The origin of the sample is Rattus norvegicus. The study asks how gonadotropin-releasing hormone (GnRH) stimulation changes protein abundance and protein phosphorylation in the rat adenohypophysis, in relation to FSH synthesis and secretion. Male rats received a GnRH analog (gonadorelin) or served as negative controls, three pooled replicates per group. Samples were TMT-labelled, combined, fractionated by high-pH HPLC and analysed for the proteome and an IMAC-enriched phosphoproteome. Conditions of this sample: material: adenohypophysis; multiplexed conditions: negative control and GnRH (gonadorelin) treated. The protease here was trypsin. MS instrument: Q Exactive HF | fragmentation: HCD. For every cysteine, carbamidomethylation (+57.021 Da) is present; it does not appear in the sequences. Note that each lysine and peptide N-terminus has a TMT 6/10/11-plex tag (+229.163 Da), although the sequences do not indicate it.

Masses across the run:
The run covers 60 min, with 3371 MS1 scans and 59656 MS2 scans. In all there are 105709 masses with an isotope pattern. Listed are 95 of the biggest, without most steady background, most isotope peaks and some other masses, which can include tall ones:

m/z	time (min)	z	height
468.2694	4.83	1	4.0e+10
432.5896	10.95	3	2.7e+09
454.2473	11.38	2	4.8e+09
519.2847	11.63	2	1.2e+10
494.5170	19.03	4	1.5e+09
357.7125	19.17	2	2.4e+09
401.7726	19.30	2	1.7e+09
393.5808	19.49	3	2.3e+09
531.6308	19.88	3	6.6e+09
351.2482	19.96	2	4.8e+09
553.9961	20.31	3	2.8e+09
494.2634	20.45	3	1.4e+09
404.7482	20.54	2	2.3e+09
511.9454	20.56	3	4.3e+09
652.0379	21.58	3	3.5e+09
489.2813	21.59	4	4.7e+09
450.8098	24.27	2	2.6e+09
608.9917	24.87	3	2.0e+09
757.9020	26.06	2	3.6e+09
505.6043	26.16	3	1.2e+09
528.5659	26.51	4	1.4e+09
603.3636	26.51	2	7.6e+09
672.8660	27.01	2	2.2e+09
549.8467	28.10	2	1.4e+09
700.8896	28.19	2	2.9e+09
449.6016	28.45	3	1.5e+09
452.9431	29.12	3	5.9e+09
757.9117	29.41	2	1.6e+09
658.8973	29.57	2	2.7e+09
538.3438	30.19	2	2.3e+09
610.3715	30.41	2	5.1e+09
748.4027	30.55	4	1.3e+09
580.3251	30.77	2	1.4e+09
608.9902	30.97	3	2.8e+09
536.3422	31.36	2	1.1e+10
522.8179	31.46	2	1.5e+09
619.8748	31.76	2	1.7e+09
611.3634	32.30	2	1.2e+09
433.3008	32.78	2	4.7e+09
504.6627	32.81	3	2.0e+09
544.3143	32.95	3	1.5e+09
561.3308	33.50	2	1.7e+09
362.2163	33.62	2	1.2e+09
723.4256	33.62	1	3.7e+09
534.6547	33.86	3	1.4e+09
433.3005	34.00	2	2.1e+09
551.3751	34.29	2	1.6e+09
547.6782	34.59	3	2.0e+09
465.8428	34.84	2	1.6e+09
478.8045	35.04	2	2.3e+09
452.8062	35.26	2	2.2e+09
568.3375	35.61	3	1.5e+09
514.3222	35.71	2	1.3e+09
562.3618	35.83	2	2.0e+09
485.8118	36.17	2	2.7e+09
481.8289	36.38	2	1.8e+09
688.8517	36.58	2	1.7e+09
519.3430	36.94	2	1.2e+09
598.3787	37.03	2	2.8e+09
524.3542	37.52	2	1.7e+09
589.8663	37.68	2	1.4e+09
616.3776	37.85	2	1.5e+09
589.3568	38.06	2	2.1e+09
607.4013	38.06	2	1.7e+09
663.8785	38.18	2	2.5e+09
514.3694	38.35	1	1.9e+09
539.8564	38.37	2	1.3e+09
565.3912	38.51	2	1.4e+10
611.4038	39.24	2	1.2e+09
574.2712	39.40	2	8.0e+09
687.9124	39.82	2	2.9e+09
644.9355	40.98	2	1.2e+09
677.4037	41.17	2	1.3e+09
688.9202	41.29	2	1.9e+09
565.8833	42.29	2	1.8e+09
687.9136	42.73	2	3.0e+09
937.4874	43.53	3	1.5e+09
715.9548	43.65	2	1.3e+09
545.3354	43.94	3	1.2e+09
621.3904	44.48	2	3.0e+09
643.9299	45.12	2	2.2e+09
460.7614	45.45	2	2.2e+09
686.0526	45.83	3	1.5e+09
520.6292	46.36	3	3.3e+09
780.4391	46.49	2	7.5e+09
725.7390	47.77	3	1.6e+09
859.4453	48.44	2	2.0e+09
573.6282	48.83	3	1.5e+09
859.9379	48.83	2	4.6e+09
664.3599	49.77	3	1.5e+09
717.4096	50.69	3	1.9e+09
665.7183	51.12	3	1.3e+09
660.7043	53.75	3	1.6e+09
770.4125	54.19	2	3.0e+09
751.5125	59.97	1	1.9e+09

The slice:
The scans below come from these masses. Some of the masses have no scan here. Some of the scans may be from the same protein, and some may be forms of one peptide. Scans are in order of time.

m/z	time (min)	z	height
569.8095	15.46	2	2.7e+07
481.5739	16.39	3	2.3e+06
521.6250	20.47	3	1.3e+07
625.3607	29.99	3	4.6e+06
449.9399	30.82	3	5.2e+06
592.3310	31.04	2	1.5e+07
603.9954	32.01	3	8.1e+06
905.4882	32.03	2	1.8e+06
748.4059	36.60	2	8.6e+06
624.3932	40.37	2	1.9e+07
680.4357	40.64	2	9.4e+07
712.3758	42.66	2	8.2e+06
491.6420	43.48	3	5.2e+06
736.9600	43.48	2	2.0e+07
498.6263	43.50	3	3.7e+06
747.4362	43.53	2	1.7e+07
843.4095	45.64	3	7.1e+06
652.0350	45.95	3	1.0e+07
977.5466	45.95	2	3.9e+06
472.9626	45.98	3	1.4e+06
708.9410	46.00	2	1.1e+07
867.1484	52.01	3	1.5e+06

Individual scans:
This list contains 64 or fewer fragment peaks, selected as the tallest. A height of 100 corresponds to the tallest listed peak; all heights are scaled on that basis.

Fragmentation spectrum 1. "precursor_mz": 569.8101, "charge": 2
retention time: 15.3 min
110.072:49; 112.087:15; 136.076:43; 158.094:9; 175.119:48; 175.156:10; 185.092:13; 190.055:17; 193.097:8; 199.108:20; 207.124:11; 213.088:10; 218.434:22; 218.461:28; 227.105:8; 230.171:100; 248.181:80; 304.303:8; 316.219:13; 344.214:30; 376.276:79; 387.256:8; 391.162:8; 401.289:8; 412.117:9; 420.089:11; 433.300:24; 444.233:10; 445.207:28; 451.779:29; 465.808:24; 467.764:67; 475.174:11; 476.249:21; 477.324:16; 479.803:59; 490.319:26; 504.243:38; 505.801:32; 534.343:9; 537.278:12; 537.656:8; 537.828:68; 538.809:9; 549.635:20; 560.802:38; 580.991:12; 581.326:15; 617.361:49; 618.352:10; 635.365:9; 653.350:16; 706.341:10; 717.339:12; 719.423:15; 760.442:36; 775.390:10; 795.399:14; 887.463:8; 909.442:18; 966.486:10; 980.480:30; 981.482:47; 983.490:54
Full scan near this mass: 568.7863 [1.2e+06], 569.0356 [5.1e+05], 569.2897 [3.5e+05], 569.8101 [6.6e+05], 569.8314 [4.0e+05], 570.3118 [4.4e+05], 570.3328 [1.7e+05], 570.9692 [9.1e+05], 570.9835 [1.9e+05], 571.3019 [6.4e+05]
Best candidate: unidentified

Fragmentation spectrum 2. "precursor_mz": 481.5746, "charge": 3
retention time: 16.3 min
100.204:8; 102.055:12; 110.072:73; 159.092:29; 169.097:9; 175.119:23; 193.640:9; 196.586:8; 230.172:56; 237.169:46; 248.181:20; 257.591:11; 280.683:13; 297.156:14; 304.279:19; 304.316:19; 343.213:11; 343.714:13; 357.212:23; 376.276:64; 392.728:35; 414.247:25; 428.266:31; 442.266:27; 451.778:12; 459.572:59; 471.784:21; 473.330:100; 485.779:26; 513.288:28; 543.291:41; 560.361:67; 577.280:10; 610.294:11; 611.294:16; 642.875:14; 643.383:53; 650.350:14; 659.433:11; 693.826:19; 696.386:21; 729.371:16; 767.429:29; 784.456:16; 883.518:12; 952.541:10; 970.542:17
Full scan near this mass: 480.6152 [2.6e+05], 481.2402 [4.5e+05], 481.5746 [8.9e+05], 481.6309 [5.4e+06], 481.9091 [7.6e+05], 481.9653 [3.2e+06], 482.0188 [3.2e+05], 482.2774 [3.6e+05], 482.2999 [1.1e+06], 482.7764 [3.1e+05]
Best candidate: M(+15.99)AEHWEAAPR - high
Fragment matches: 102.06 Imm-E, 110.07 Imm-H, 159.09 Imm-W, 175.12 y1, 230.17 intact tag, 343.21 y3, 414.25 y4, 513.29 b3-CH4SO, 543.29 y5, 650.35 b4-CH4SO, 729.37 y6
Likely also present: RPTEAVSPK [z=3] - 376.28 y1, 473.33 y2, 560.36 y3, 659.43 y4, 784.46 b5, 883.52 b6

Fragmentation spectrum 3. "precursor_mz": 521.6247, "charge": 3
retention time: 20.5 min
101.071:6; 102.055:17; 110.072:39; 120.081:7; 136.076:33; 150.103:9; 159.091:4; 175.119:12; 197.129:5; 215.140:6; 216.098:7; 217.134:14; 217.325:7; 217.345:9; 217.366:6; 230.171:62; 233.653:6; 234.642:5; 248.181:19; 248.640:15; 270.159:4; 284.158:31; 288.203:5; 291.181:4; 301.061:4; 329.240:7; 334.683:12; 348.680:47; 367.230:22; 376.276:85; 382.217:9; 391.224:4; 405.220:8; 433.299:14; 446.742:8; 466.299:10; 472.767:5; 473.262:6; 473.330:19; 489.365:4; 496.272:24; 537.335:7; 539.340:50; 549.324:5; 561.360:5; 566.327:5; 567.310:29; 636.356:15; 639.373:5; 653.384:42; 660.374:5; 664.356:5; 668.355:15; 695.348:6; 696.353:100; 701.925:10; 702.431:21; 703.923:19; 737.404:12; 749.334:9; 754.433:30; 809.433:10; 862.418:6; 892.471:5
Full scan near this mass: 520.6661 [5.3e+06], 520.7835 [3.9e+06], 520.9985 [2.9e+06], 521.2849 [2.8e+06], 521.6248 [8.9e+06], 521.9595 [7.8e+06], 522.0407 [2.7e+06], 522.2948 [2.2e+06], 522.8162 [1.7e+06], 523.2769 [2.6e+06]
Best candidate: HEAEITNYK - very high
Fragment matches: 102.06 Imm-E, 110.07 Imm-H, 136.08 Imm-Y, 197.13 IT-H2O internal, 215.14 IT internal, 216.10 TN internal, 230.17 intact tag, 248.64 b2++, 284.16 b3++, 348.68 b4++, 367.23 b1, 376.28 y1, 405.22 b5++, 446.74 b6-H2O++, 496.27 b2, 539.34 y2, 567.31 b3, 636.36 y3-NH3, 653.38 y3, 668.36 a4, 696.35 b4, 737.40 y4-NH3, 754.43 y4, 809.43 b5, 892.47 b6-H2O

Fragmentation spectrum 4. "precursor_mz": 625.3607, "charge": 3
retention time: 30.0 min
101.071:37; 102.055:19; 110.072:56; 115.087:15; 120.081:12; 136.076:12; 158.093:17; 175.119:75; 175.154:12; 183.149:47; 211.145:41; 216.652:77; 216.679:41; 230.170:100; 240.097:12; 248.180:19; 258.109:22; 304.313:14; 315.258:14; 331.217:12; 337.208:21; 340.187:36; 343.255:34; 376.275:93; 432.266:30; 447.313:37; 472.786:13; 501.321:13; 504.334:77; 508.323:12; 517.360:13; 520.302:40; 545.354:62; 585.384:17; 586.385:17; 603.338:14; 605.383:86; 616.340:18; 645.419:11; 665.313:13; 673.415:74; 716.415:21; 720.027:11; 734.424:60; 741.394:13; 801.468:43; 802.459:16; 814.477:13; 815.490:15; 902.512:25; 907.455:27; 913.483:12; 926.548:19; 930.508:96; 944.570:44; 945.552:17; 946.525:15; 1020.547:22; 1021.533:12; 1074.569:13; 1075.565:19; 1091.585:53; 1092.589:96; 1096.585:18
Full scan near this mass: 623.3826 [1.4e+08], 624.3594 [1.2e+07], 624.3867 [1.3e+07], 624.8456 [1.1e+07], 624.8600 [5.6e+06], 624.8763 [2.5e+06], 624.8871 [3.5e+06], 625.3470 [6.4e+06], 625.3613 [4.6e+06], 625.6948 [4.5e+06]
Best candidate: TTIQQEPLETGAK - very high
Fragment matches: 101.07 Imm-Q, 102.06 Imm-E, 230.17 intact tag, 331.22 b1, 340.19 EPL internal, 376.28 y1, 432.27 b2, 447.31 y2, 472.79 y7++, 504.33 y3, 517.36 a3, 545.35 b3, 605.38 y4, 673.42 b4, 716.42 y5-H2O, 734.42 y5, 801.47 b5, 902.51 a6, 913.48 b6-NH3, 926.55 y7-H2O, 930.51 b6, 944.57 y7

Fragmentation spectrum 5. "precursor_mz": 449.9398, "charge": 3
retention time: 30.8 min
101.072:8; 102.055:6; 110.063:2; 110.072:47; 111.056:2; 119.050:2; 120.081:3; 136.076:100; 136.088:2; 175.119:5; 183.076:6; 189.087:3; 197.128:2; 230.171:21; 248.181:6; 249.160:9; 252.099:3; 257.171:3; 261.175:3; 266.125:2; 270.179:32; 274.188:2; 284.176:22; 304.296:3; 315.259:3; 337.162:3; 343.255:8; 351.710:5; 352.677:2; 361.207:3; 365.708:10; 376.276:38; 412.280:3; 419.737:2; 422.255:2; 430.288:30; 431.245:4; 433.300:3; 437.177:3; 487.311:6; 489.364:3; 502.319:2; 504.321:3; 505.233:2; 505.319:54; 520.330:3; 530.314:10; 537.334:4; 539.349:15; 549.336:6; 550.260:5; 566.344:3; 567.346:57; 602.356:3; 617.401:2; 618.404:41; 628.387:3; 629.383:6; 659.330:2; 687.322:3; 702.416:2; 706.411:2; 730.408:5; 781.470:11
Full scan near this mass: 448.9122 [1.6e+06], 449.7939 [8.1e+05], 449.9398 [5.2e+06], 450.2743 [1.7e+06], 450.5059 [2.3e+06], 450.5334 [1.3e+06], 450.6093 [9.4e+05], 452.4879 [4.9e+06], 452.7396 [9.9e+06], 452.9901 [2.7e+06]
Best candidate: LSHYLEK - very high
Fragment matches: 102.06 Imm-E, 110.07 Imm-H, 136.08 Imm-Y, 230.17 intact tag, 284.18 b3++, 315.26 a1, 343.26 b1, 365.71 b4++, 376.28 y1, 412.28 b2-H2O, 430.29 b2, 487.31 y2-H2O, 505.32 y2, 539.35 a3, 549.34 b3-H2O, 567.35 b3, 618.40 y3, 702.42 a4, 730.41 b4, 781.47 y4

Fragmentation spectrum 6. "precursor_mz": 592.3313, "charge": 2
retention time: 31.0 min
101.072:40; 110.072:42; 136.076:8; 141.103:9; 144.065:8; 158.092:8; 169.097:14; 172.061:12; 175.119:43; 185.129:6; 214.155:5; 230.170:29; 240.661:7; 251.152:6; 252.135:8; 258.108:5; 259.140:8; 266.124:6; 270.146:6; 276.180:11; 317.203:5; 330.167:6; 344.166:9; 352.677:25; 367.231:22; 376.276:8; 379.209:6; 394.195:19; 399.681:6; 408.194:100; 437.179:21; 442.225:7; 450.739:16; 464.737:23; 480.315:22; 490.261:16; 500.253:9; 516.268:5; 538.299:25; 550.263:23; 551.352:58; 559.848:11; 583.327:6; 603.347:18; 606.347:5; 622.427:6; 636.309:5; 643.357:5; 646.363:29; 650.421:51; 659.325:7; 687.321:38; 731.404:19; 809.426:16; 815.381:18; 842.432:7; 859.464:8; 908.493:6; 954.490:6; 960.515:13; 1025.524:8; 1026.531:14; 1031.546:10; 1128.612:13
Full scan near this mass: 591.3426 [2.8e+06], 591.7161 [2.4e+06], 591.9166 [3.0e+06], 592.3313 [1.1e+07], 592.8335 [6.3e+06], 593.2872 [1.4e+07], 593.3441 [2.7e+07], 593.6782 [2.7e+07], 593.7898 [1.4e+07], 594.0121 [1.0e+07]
Best candidate: SLTDYVTR - high
Fragment matches: 136.08 Imm-Y, 158.09 y1-NH3, 175.12 y1, 230.17 intact tag, 259.14 y2-NH3, 317.20 b1, 538.30 y4, 583.33 parent-H2O++, 646.36 b4, 809.43 b5, 908.49 b6

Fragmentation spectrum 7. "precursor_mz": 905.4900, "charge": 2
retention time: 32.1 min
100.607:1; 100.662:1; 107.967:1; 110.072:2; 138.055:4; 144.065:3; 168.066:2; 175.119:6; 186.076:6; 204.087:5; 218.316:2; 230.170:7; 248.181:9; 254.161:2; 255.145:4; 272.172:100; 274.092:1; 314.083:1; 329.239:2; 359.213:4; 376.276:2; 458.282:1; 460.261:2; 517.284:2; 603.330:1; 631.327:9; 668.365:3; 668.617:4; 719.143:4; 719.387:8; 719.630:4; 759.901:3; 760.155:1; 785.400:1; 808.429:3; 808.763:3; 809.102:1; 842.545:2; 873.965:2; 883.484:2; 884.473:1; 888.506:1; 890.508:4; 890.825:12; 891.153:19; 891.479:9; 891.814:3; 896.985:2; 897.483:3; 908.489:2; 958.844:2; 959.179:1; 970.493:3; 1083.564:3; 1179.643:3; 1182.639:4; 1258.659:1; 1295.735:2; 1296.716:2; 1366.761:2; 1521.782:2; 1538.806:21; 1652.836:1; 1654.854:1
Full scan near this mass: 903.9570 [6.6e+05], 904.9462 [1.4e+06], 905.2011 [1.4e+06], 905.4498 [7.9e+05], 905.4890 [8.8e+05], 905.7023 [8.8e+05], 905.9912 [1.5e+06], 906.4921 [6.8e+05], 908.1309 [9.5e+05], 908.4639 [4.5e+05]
Best candidate: ETGNPGGQLVLAGDPR - very high
Fragment matches: 175.12 y1, 230.17 intact tag, 254.16 y2-H2O, 255.15 y2-NH3, 272.17 y2, 359.21 b1, 460.26 b2, 517.28 b3, 603.33 a4, 631.33 b4, 785.40 b6, 1083.56 b9, 1179.64 y12, 1182.64 b10, 1366.76 b12, 1521.78 b14-NH3, 1538.81 b14

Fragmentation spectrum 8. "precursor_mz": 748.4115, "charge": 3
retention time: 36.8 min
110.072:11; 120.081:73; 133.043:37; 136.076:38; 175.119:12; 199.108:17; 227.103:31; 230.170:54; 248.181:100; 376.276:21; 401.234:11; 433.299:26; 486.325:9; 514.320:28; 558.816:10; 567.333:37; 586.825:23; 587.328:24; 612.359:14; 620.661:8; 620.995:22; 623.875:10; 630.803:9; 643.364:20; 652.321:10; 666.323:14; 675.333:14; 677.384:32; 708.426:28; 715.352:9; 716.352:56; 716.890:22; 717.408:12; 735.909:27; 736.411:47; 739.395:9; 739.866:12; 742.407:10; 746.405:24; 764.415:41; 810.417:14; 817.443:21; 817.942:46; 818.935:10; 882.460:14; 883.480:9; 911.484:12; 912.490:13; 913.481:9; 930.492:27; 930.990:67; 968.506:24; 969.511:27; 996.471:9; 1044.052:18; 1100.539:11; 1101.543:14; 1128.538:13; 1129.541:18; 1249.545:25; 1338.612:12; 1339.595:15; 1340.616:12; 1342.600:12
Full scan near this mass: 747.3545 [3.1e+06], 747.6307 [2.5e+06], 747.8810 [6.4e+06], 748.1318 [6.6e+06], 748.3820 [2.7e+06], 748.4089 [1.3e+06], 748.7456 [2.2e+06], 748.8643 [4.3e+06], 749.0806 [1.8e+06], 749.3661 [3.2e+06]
Best candidate: KGSSISDLADSVAYQSR selected as M+1 - low
Fragment matches: 136.08 Imm-Y, 175.12 y1, 230.17 intact tag, 558.82 b7-NH3++, 567.33 b7++, 623.88 b8++, 742.41 parent-NH3+++, 810.42 y7, 996.47 y9

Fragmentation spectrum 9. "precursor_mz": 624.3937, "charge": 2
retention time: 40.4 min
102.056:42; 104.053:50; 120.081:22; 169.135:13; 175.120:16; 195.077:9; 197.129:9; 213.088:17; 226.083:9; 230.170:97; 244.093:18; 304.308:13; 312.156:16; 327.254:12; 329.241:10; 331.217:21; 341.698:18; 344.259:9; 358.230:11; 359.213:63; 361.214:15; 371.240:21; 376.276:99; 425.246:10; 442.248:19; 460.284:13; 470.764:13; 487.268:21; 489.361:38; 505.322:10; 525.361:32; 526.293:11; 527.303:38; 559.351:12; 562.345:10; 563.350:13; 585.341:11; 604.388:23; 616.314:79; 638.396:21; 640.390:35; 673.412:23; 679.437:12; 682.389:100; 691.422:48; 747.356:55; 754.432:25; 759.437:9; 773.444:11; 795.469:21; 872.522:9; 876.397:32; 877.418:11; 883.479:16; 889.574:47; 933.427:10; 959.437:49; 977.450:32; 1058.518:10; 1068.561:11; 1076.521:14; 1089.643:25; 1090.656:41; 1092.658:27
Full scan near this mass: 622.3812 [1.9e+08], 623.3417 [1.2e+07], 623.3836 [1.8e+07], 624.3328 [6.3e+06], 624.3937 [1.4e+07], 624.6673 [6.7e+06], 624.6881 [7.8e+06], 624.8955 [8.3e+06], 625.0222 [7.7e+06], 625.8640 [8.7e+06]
Best candidate: MVVAELK - moderate
Fragment matches: 102.06 Imm-E, 104.05 Imm-M, 230.17 intact tag, 361.21 b1, 376.28 y1, 460.28 b2, 489.36 y2, 559.35 b3, 759.44 b5, 872.52 b6

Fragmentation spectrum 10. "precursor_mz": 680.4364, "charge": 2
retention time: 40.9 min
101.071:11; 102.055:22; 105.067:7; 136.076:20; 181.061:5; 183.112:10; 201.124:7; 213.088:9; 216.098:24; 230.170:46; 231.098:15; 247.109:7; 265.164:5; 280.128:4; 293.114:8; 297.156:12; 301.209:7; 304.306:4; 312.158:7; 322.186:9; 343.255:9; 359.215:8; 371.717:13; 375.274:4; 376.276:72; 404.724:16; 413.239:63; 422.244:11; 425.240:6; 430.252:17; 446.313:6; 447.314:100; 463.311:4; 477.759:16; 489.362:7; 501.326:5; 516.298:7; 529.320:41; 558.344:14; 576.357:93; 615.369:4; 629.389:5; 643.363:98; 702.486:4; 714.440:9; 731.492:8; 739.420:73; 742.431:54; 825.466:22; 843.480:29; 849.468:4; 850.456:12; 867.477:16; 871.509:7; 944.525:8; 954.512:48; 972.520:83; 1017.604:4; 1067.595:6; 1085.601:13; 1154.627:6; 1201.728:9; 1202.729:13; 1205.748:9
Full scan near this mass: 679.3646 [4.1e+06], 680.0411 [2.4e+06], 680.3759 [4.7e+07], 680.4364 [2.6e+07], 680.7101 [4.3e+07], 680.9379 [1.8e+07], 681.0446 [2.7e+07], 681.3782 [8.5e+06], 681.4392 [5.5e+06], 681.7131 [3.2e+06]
Best candidate: ASQILEIK - high
Fragment matches: 101.07 Imm-Q, 102.06 Imm-E, 230.17 intact tag, 301.21 b1, 376.28 y1, 489.36 y2, 516.30 b3, 629.39 b4, 731.49 y4, 871.51 b6
Likely also present: EAVNVTEISQYEAK [z=3] - 430.25 b2, 447.31 y2, 529.32 b3, 576.36 y3, 643.36 b4, 739.42 y4, 742.43 b5, 843.48 b6, 867.48 y5, 954.51 y6, 972.52 b7, 1067.60 y7

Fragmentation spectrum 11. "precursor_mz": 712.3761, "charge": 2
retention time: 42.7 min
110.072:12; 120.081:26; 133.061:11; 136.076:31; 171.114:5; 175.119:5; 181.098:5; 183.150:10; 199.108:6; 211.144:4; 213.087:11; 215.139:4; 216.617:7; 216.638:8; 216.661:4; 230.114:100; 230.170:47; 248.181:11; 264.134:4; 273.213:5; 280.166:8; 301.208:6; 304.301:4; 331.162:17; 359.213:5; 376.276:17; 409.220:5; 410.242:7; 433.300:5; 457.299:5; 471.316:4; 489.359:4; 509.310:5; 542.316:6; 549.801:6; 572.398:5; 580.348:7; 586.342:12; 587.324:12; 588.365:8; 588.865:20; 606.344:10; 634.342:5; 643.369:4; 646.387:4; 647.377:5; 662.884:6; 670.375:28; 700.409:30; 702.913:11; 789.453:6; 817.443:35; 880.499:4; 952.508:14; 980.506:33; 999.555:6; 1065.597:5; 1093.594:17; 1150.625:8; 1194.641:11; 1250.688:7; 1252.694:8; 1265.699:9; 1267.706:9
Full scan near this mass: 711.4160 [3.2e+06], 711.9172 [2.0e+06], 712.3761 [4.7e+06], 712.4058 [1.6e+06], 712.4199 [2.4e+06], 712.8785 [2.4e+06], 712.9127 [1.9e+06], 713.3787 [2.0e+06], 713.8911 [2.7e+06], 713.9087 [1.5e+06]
Best candidate: GPASQFYITPN - very high
Fragment matches: 120.08 Imm-F, 133.06 y1, 136.08 Imm-Y, 171.11 TP-CO internal, 181.10 TP-H2O internal, 199.11 TP internal, 213.09 y2-NH3, 215.14 IT internal, 230.11 y2, 230.17 intact tag, 331.16 y3, 542.32 b4, 670.38 b5, 789.45 a6, 817.44 b6, 952.51 a7, 980.51 b7, 1065.60 a8, 1093.59 b8, 1194.64 b9

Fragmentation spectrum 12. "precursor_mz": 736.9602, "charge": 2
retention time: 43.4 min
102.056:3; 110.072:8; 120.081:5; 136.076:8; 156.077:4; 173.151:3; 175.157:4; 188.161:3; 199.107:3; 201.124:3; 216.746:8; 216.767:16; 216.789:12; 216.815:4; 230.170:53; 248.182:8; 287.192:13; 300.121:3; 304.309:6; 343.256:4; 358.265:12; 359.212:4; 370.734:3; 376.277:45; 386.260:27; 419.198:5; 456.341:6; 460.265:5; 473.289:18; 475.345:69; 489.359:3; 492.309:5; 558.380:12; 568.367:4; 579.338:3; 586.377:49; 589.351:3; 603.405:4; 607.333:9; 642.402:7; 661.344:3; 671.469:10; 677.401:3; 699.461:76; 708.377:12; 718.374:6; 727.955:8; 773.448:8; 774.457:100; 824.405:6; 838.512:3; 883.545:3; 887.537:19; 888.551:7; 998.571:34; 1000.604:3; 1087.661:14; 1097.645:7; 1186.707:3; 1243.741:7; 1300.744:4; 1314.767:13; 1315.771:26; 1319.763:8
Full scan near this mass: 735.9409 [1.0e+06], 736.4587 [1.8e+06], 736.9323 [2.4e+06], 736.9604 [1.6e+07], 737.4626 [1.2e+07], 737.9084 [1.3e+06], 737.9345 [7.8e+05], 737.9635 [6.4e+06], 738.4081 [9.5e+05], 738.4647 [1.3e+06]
Best candidate: GVSLLPSDVK - very high
Fragment matches: 201.12 SL internal, 230.17 intact tag, 287.19 b1, 300.12 PSD internal, 358.27 a2, 376.28 y1, 386.26 b2, 473.29 b3, 475.35 y2, 492.31 y7-NH3++, 558.38 a4, 568.37 b4-H2O, 586.38 b4, 671.47 a5, 677.40 y4, 699.46 b5, 727.96 parent-H2O++, 774.46 y5, 883.55 b7, 887.54 y6, 998.57 b8, 1087.66 y8, 1097.65 b9

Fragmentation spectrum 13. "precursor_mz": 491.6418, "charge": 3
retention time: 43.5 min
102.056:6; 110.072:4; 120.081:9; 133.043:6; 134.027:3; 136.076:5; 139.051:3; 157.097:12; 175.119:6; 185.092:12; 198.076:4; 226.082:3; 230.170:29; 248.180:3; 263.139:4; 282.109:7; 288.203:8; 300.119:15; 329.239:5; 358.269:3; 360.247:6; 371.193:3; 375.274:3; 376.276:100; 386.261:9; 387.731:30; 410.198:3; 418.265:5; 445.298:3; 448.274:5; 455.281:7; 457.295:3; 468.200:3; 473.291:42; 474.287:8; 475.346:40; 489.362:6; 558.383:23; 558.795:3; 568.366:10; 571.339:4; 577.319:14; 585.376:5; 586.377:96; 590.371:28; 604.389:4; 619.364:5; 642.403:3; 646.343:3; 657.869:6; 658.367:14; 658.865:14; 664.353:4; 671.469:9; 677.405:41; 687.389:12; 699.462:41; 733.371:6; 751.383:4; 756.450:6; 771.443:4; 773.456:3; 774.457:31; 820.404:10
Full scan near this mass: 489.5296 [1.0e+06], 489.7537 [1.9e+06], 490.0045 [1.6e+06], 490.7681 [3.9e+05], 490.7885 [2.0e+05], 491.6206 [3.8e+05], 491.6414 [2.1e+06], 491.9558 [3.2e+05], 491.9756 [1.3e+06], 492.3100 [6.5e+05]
Same neutral mass as scan 12, at another charge and at about the same time. The peaks in common include that scan's b2, b3, b4, b5, y1, y2, y4 and y5.
Best candidate: GVSLLPSDVK - very high
Fragment matches: 157.10 PS-CO internal, 185.09 PS internal, 230.17 intact tag, 282.11 PSD-H2O internal, 300.12 PSD internal, 358.27 a2, 376.28 y1, 386.26 b2, 387.73 y5++, 445.30 a3, 455.28 b3-H2O, 473.29 b3, 475.35 y2, 558.38 a4, 568.37 b4-H2O, 586.38 b4, 590.37 y3, 671.47 a5, 677.41 y4, 699.46 b5, 756.45 y5-H2O, 774.46 y5

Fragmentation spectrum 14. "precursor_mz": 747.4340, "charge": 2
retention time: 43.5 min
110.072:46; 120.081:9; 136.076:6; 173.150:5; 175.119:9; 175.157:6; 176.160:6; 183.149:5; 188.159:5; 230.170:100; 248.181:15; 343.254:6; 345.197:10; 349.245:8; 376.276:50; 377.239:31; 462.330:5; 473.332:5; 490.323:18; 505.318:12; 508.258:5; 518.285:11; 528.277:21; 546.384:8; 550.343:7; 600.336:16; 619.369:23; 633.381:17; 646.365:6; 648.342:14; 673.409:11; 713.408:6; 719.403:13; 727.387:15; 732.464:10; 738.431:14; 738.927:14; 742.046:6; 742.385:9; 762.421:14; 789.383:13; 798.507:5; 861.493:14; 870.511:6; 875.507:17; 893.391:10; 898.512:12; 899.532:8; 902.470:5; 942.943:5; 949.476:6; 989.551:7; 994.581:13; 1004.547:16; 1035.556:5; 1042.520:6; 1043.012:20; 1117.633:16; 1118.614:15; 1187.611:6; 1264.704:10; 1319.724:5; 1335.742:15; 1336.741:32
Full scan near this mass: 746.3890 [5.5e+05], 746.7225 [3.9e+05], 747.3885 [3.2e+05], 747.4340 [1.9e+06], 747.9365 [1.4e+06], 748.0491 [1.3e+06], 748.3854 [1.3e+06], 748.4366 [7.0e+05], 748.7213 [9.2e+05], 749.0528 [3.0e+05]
Best candidate: FIELEQEK - very high
Fragment matches: 120.08 Imm-F, 230.17 intact tag, 349.25 a1, 376.28 y1, 377.24 b1, 462.33 a2, 490.32 b2, 505.32 y2, 619.37 b3, 633.38 y3, 738.43 parent-H2O++, 738.93 parent-NH3++, 762.42 y4, 861.49 b5, 875.51 y5, 989.55 b6, 1004.55 y6, 1117.63 y7

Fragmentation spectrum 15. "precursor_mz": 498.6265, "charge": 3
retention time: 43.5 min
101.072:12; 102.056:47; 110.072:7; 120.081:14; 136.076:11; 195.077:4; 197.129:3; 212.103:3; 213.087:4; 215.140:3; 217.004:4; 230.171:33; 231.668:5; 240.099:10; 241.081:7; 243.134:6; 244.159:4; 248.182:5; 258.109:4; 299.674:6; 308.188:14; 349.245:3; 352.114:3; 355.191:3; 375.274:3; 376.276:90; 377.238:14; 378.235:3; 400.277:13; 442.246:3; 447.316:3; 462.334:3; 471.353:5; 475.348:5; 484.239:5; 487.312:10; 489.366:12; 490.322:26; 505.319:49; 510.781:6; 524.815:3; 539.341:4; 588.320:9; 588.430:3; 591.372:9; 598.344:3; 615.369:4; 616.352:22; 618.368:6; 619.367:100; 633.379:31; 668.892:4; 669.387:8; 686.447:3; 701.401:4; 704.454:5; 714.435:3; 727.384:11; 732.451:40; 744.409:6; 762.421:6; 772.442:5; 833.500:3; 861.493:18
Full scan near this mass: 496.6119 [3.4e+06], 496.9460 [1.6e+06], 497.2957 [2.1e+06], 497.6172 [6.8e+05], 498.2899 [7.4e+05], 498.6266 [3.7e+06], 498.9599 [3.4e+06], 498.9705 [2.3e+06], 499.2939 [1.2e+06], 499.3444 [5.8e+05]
The same neutral mass as scan 14, in a different charge state and at about the same time. The peaks in common include that scan's b1, b2, b3, b5, y1, y2, y3 and y4.
Best candidate: FIELEQEK - very high
Fragment matches: 101.07 Imm-Q, 102.06 Imm-E, 120.08 Imm-F, 215.14 IE-CO internal, 230.17 intact tag, 240.10 EQ-H2O internal, 243.13 IE internal, 244.16 y2-H2O++, 258.11 EQ internal, 308.19 y3-H2O++, 349.25 a1, 376.28 y1, 377.24 b1, 462.33 a2, 487.31 y2-H2O, 490.32 b2, 505.32 y2, 591.37 a3, 615.37 y3-H2O, 616.35 y3-NH3, 619.37 b3, 633.38 y3, 704.45 a4, 714.44 b4-H2O, 732.45 b4, 744.41 y4-H2O, 762.42 y4, 833.50 a5, 861.49 b5
Likely also present: ASAELALGENSEVLK [z=4] - 588.32 b4, 588.43 y3, 701.40 b5, 772.44 b6

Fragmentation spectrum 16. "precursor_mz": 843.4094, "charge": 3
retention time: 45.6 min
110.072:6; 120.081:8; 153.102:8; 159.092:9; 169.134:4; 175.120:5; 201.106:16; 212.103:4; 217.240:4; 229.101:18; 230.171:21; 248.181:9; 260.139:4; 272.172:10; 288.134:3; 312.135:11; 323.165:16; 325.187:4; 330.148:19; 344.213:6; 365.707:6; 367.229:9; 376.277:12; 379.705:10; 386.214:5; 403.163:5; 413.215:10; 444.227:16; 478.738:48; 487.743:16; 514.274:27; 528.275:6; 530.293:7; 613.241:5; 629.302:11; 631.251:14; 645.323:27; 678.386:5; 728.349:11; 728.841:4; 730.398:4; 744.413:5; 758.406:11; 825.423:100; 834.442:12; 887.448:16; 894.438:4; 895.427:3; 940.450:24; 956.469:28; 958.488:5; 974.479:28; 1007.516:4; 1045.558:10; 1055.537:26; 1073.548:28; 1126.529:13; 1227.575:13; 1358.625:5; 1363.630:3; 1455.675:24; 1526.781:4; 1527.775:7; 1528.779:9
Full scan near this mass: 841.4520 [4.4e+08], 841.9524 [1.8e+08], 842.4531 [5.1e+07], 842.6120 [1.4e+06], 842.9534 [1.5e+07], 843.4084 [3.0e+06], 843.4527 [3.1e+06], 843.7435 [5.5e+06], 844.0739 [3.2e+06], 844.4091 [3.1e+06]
Best candidate: HYDLESVPMTWDPVDQNPR - very high
Fragment matches: 110.07 Imm-H, 159.09 Imm-W, 175.12 y1, 201.11 PM-CO internal, 212.10 NP internal, 229.10 PM internal, 230.17 intact tag, 260.14 TW-CO internal, 272.17 y2, 288.13 TW internal, 323.17 b3++, 330.15 PMT internal, 367.23 b1, 379.71 b4++, 386.21 y3, 403.16 TWD internal, 413.22 y7++, 444.23 b5++, 478.74 b6-H2O++, 487.74 b6++, 514.27 y4, 528.28 b7-H2O++, 530.29 b2, 629.30 y5, 645.32 b3, 758.41 b4, 825.42 y7, 887.45 b5, 940.45 y8, 956.47 b6-H2O, 974.48 b6, 1045.56 a7, 1055.54 b7-H2O, 1073.55 b7, 1126.53 y9, 1227.58 y10, 1358.63 y11, 1455.68 y12

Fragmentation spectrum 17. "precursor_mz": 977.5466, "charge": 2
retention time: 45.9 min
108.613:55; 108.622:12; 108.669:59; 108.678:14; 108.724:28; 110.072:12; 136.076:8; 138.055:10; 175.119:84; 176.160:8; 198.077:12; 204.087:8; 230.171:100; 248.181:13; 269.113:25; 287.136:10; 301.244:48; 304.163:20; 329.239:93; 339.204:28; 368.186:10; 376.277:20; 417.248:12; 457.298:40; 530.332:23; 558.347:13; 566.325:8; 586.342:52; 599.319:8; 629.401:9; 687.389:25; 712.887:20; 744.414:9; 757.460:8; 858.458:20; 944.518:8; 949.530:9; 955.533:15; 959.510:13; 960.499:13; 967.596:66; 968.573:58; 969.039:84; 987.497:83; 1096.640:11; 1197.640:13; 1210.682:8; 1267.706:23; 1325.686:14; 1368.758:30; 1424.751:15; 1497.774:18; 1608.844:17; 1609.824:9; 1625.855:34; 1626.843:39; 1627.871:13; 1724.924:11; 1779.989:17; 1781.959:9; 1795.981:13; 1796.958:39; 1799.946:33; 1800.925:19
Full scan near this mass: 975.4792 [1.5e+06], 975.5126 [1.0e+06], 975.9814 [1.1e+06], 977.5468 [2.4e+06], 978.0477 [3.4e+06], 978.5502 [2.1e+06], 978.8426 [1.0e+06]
Best candidate: VQETGNEPLQVLIER - very high
Fragment matches: 175.12 y1, 230.17 intact tag, 287.14 y2-NH3, 301.24 a1, 304.16 y2, 329.24 b1, 339.20 PLQ internal, 417.25 y3, 457.30 b2, 530.33 y4, 558.35 a3, 586.34 b3, 629.40 y5, 687.39 b4, 744.41 b5, 757.46 y6, 858.46 b6, 959.51 a7, 967.60 y8, 969.04 parent-NH3++, 987.50 b7, 1096.64 y9, 1197.64 b9, 1210.68 y10, 1267.71 y11, 1325.69 b10, 1368.76 y12, 1424.75 b11, 1608.84 y14-NH3, 1625.86 y14, 1779.99 b14

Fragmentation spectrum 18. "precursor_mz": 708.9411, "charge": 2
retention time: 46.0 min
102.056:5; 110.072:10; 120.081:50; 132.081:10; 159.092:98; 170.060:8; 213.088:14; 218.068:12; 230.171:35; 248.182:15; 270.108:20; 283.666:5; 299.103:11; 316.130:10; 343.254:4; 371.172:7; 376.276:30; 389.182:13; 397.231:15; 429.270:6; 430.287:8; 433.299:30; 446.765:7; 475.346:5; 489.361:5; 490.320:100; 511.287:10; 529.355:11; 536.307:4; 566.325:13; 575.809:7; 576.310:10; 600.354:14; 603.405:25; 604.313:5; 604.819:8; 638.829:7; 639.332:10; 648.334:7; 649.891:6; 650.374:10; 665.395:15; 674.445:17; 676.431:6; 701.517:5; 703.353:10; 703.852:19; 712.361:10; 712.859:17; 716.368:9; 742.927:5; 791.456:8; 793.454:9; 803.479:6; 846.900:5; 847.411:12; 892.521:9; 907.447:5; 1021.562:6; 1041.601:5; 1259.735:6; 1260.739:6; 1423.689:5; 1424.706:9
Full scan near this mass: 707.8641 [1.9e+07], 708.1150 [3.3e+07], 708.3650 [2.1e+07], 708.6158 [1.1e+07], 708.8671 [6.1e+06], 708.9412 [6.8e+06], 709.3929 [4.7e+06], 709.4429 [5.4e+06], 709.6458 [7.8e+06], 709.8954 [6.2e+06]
Best candidate: LEEDLLVK - high
Fragment matches: 102.06 Imm-E, 230.17 intact tag, 343.25 b1, 376.28 y1, 475.35 y2, 701.52 y4, 716.37 b4, 1041.60 b7
Likely also present: AQHVQVEEGSEPDGFWEALGGK [z=4] - 429.27 b2, 433.30 y2, 490.32 y3, 566.33 b3, 603.41 y4, 665.40 b4, 674.45 y5, 793.45 b5, 803.48 y6, 892.52 b6, 1021.56 b7

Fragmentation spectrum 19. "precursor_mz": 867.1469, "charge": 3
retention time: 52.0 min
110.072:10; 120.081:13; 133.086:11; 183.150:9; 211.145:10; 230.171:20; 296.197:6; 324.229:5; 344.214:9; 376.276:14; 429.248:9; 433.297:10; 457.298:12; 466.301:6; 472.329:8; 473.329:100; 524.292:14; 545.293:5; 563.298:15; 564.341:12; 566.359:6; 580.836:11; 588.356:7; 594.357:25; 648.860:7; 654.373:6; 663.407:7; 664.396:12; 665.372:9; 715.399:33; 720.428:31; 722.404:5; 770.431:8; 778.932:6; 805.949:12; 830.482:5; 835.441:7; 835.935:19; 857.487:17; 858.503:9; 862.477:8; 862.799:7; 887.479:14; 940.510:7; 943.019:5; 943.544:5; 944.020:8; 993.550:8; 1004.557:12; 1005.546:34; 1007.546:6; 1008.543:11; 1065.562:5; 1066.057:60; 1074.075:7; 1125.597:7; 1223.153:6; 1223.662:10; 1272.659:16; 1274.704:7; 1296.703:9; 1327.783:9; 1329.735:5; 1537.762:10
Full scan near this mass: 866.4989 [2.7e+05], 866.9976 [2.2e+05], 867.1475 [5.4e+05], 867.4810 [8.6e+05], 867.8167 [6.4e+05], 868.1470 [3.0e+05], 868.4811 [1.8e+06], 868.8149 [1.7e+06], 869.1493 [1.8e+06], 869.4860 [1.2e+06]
Best candidate: WEGLPQQGFPIIFHGVMGK - very high
Fragment matches: 110.07 Imm-H, 120.08 Imm-F, 230.17 intact tag, 324.23 PII internal, 376.28 y1, 429.25 y6++, 433.30 y2, 545.29 b2, 564.34 y3, 663.41 y4, 664.40 y10++, 715.40 b4, 720.43 y5, 857.49 y6, 940.51 b6, 943.02 y15++, 1004.56 y7, 1125.60 b8, 1272.66 b9, 1327.78 y10

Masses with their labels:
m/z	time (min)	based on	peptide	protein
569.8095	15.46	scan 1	unknown	-
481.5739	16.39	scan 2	M(+15.99)AEHWEAAPR	Ylpm1
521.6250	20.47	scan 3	HEAEITNYK	Akap9
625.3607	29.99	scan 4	TTIQQEPLETGAK	Ylpm1
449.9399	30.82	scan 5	LSHYLEK	Akap9
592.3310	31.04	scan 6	SLTDYVTR	Akap9
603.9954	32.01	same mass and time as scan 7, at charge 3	ETGNPGGQLVLAGDPR	Mov10
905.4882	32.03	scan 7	ETGNPGGQLVLAGDPR	Mov10
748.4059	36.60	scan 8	KGSSISDLADSVAYQSR selected as M+1 (only a guess)	Akap9, if the peptide is right
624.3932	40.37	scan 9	MVVAELK (uncertain)	Akap9, if the peptide is right
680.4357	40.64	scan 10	ASQILEIK	Akap9
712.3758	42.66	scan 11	GPASQFYITPN	Ylpm1
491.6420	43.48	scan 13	GVSLLPSDVK	Mov10
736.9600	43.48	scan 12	GVSLLPSDVK	Mov10
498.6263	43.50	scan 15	FIELEQEK	Akap9
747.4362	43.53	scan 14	FIELEQEK	Akap9
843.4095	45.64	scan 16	HYDLESVPMTWDPVDQNPR	Mov10
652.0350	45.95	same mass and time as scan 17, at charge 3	VQETGNEPLQVLIER	Akap9
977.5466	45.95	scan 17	VQETGNEPLQVLIER	Akap9
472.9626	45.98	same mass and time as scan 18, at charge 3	LEEDLLVK	Akap9
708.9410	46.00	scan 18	LEEDLLVK	Akap9
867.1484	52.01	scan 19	WEGLPQQGFPIIFHGVMGK	Mov10

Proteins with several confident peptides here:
- Scans 2, 4 and 11: 3 peptides of YLP motif-containing protein 1 (Ylpm1, A0A0G2JYQ3). These scans cover residues 257-269, 796-806 and 1968-1977 of its 2131 residues.
- Scans 3, 5, 6, 10, 14, 15, 17 and 18: 7 peptides of A-kinase anchoring protein 9 (Akap9, A0A0G2K548). These scans cover residues 569-577, 1140-1154, 2002-2009, 2450-2457, 2666-2673, 2698-2704 and 3815-3822 of its 3847 residues. Scans 8 and 9 may belong here too.
- Scans 7, 12, 13, 16 and 19: 4 peptides of RNA helicase (Mov10, A6K3P8). These scans cover residues 358-376, 481-490, 668-683 and 767-785 of its 1004 residues.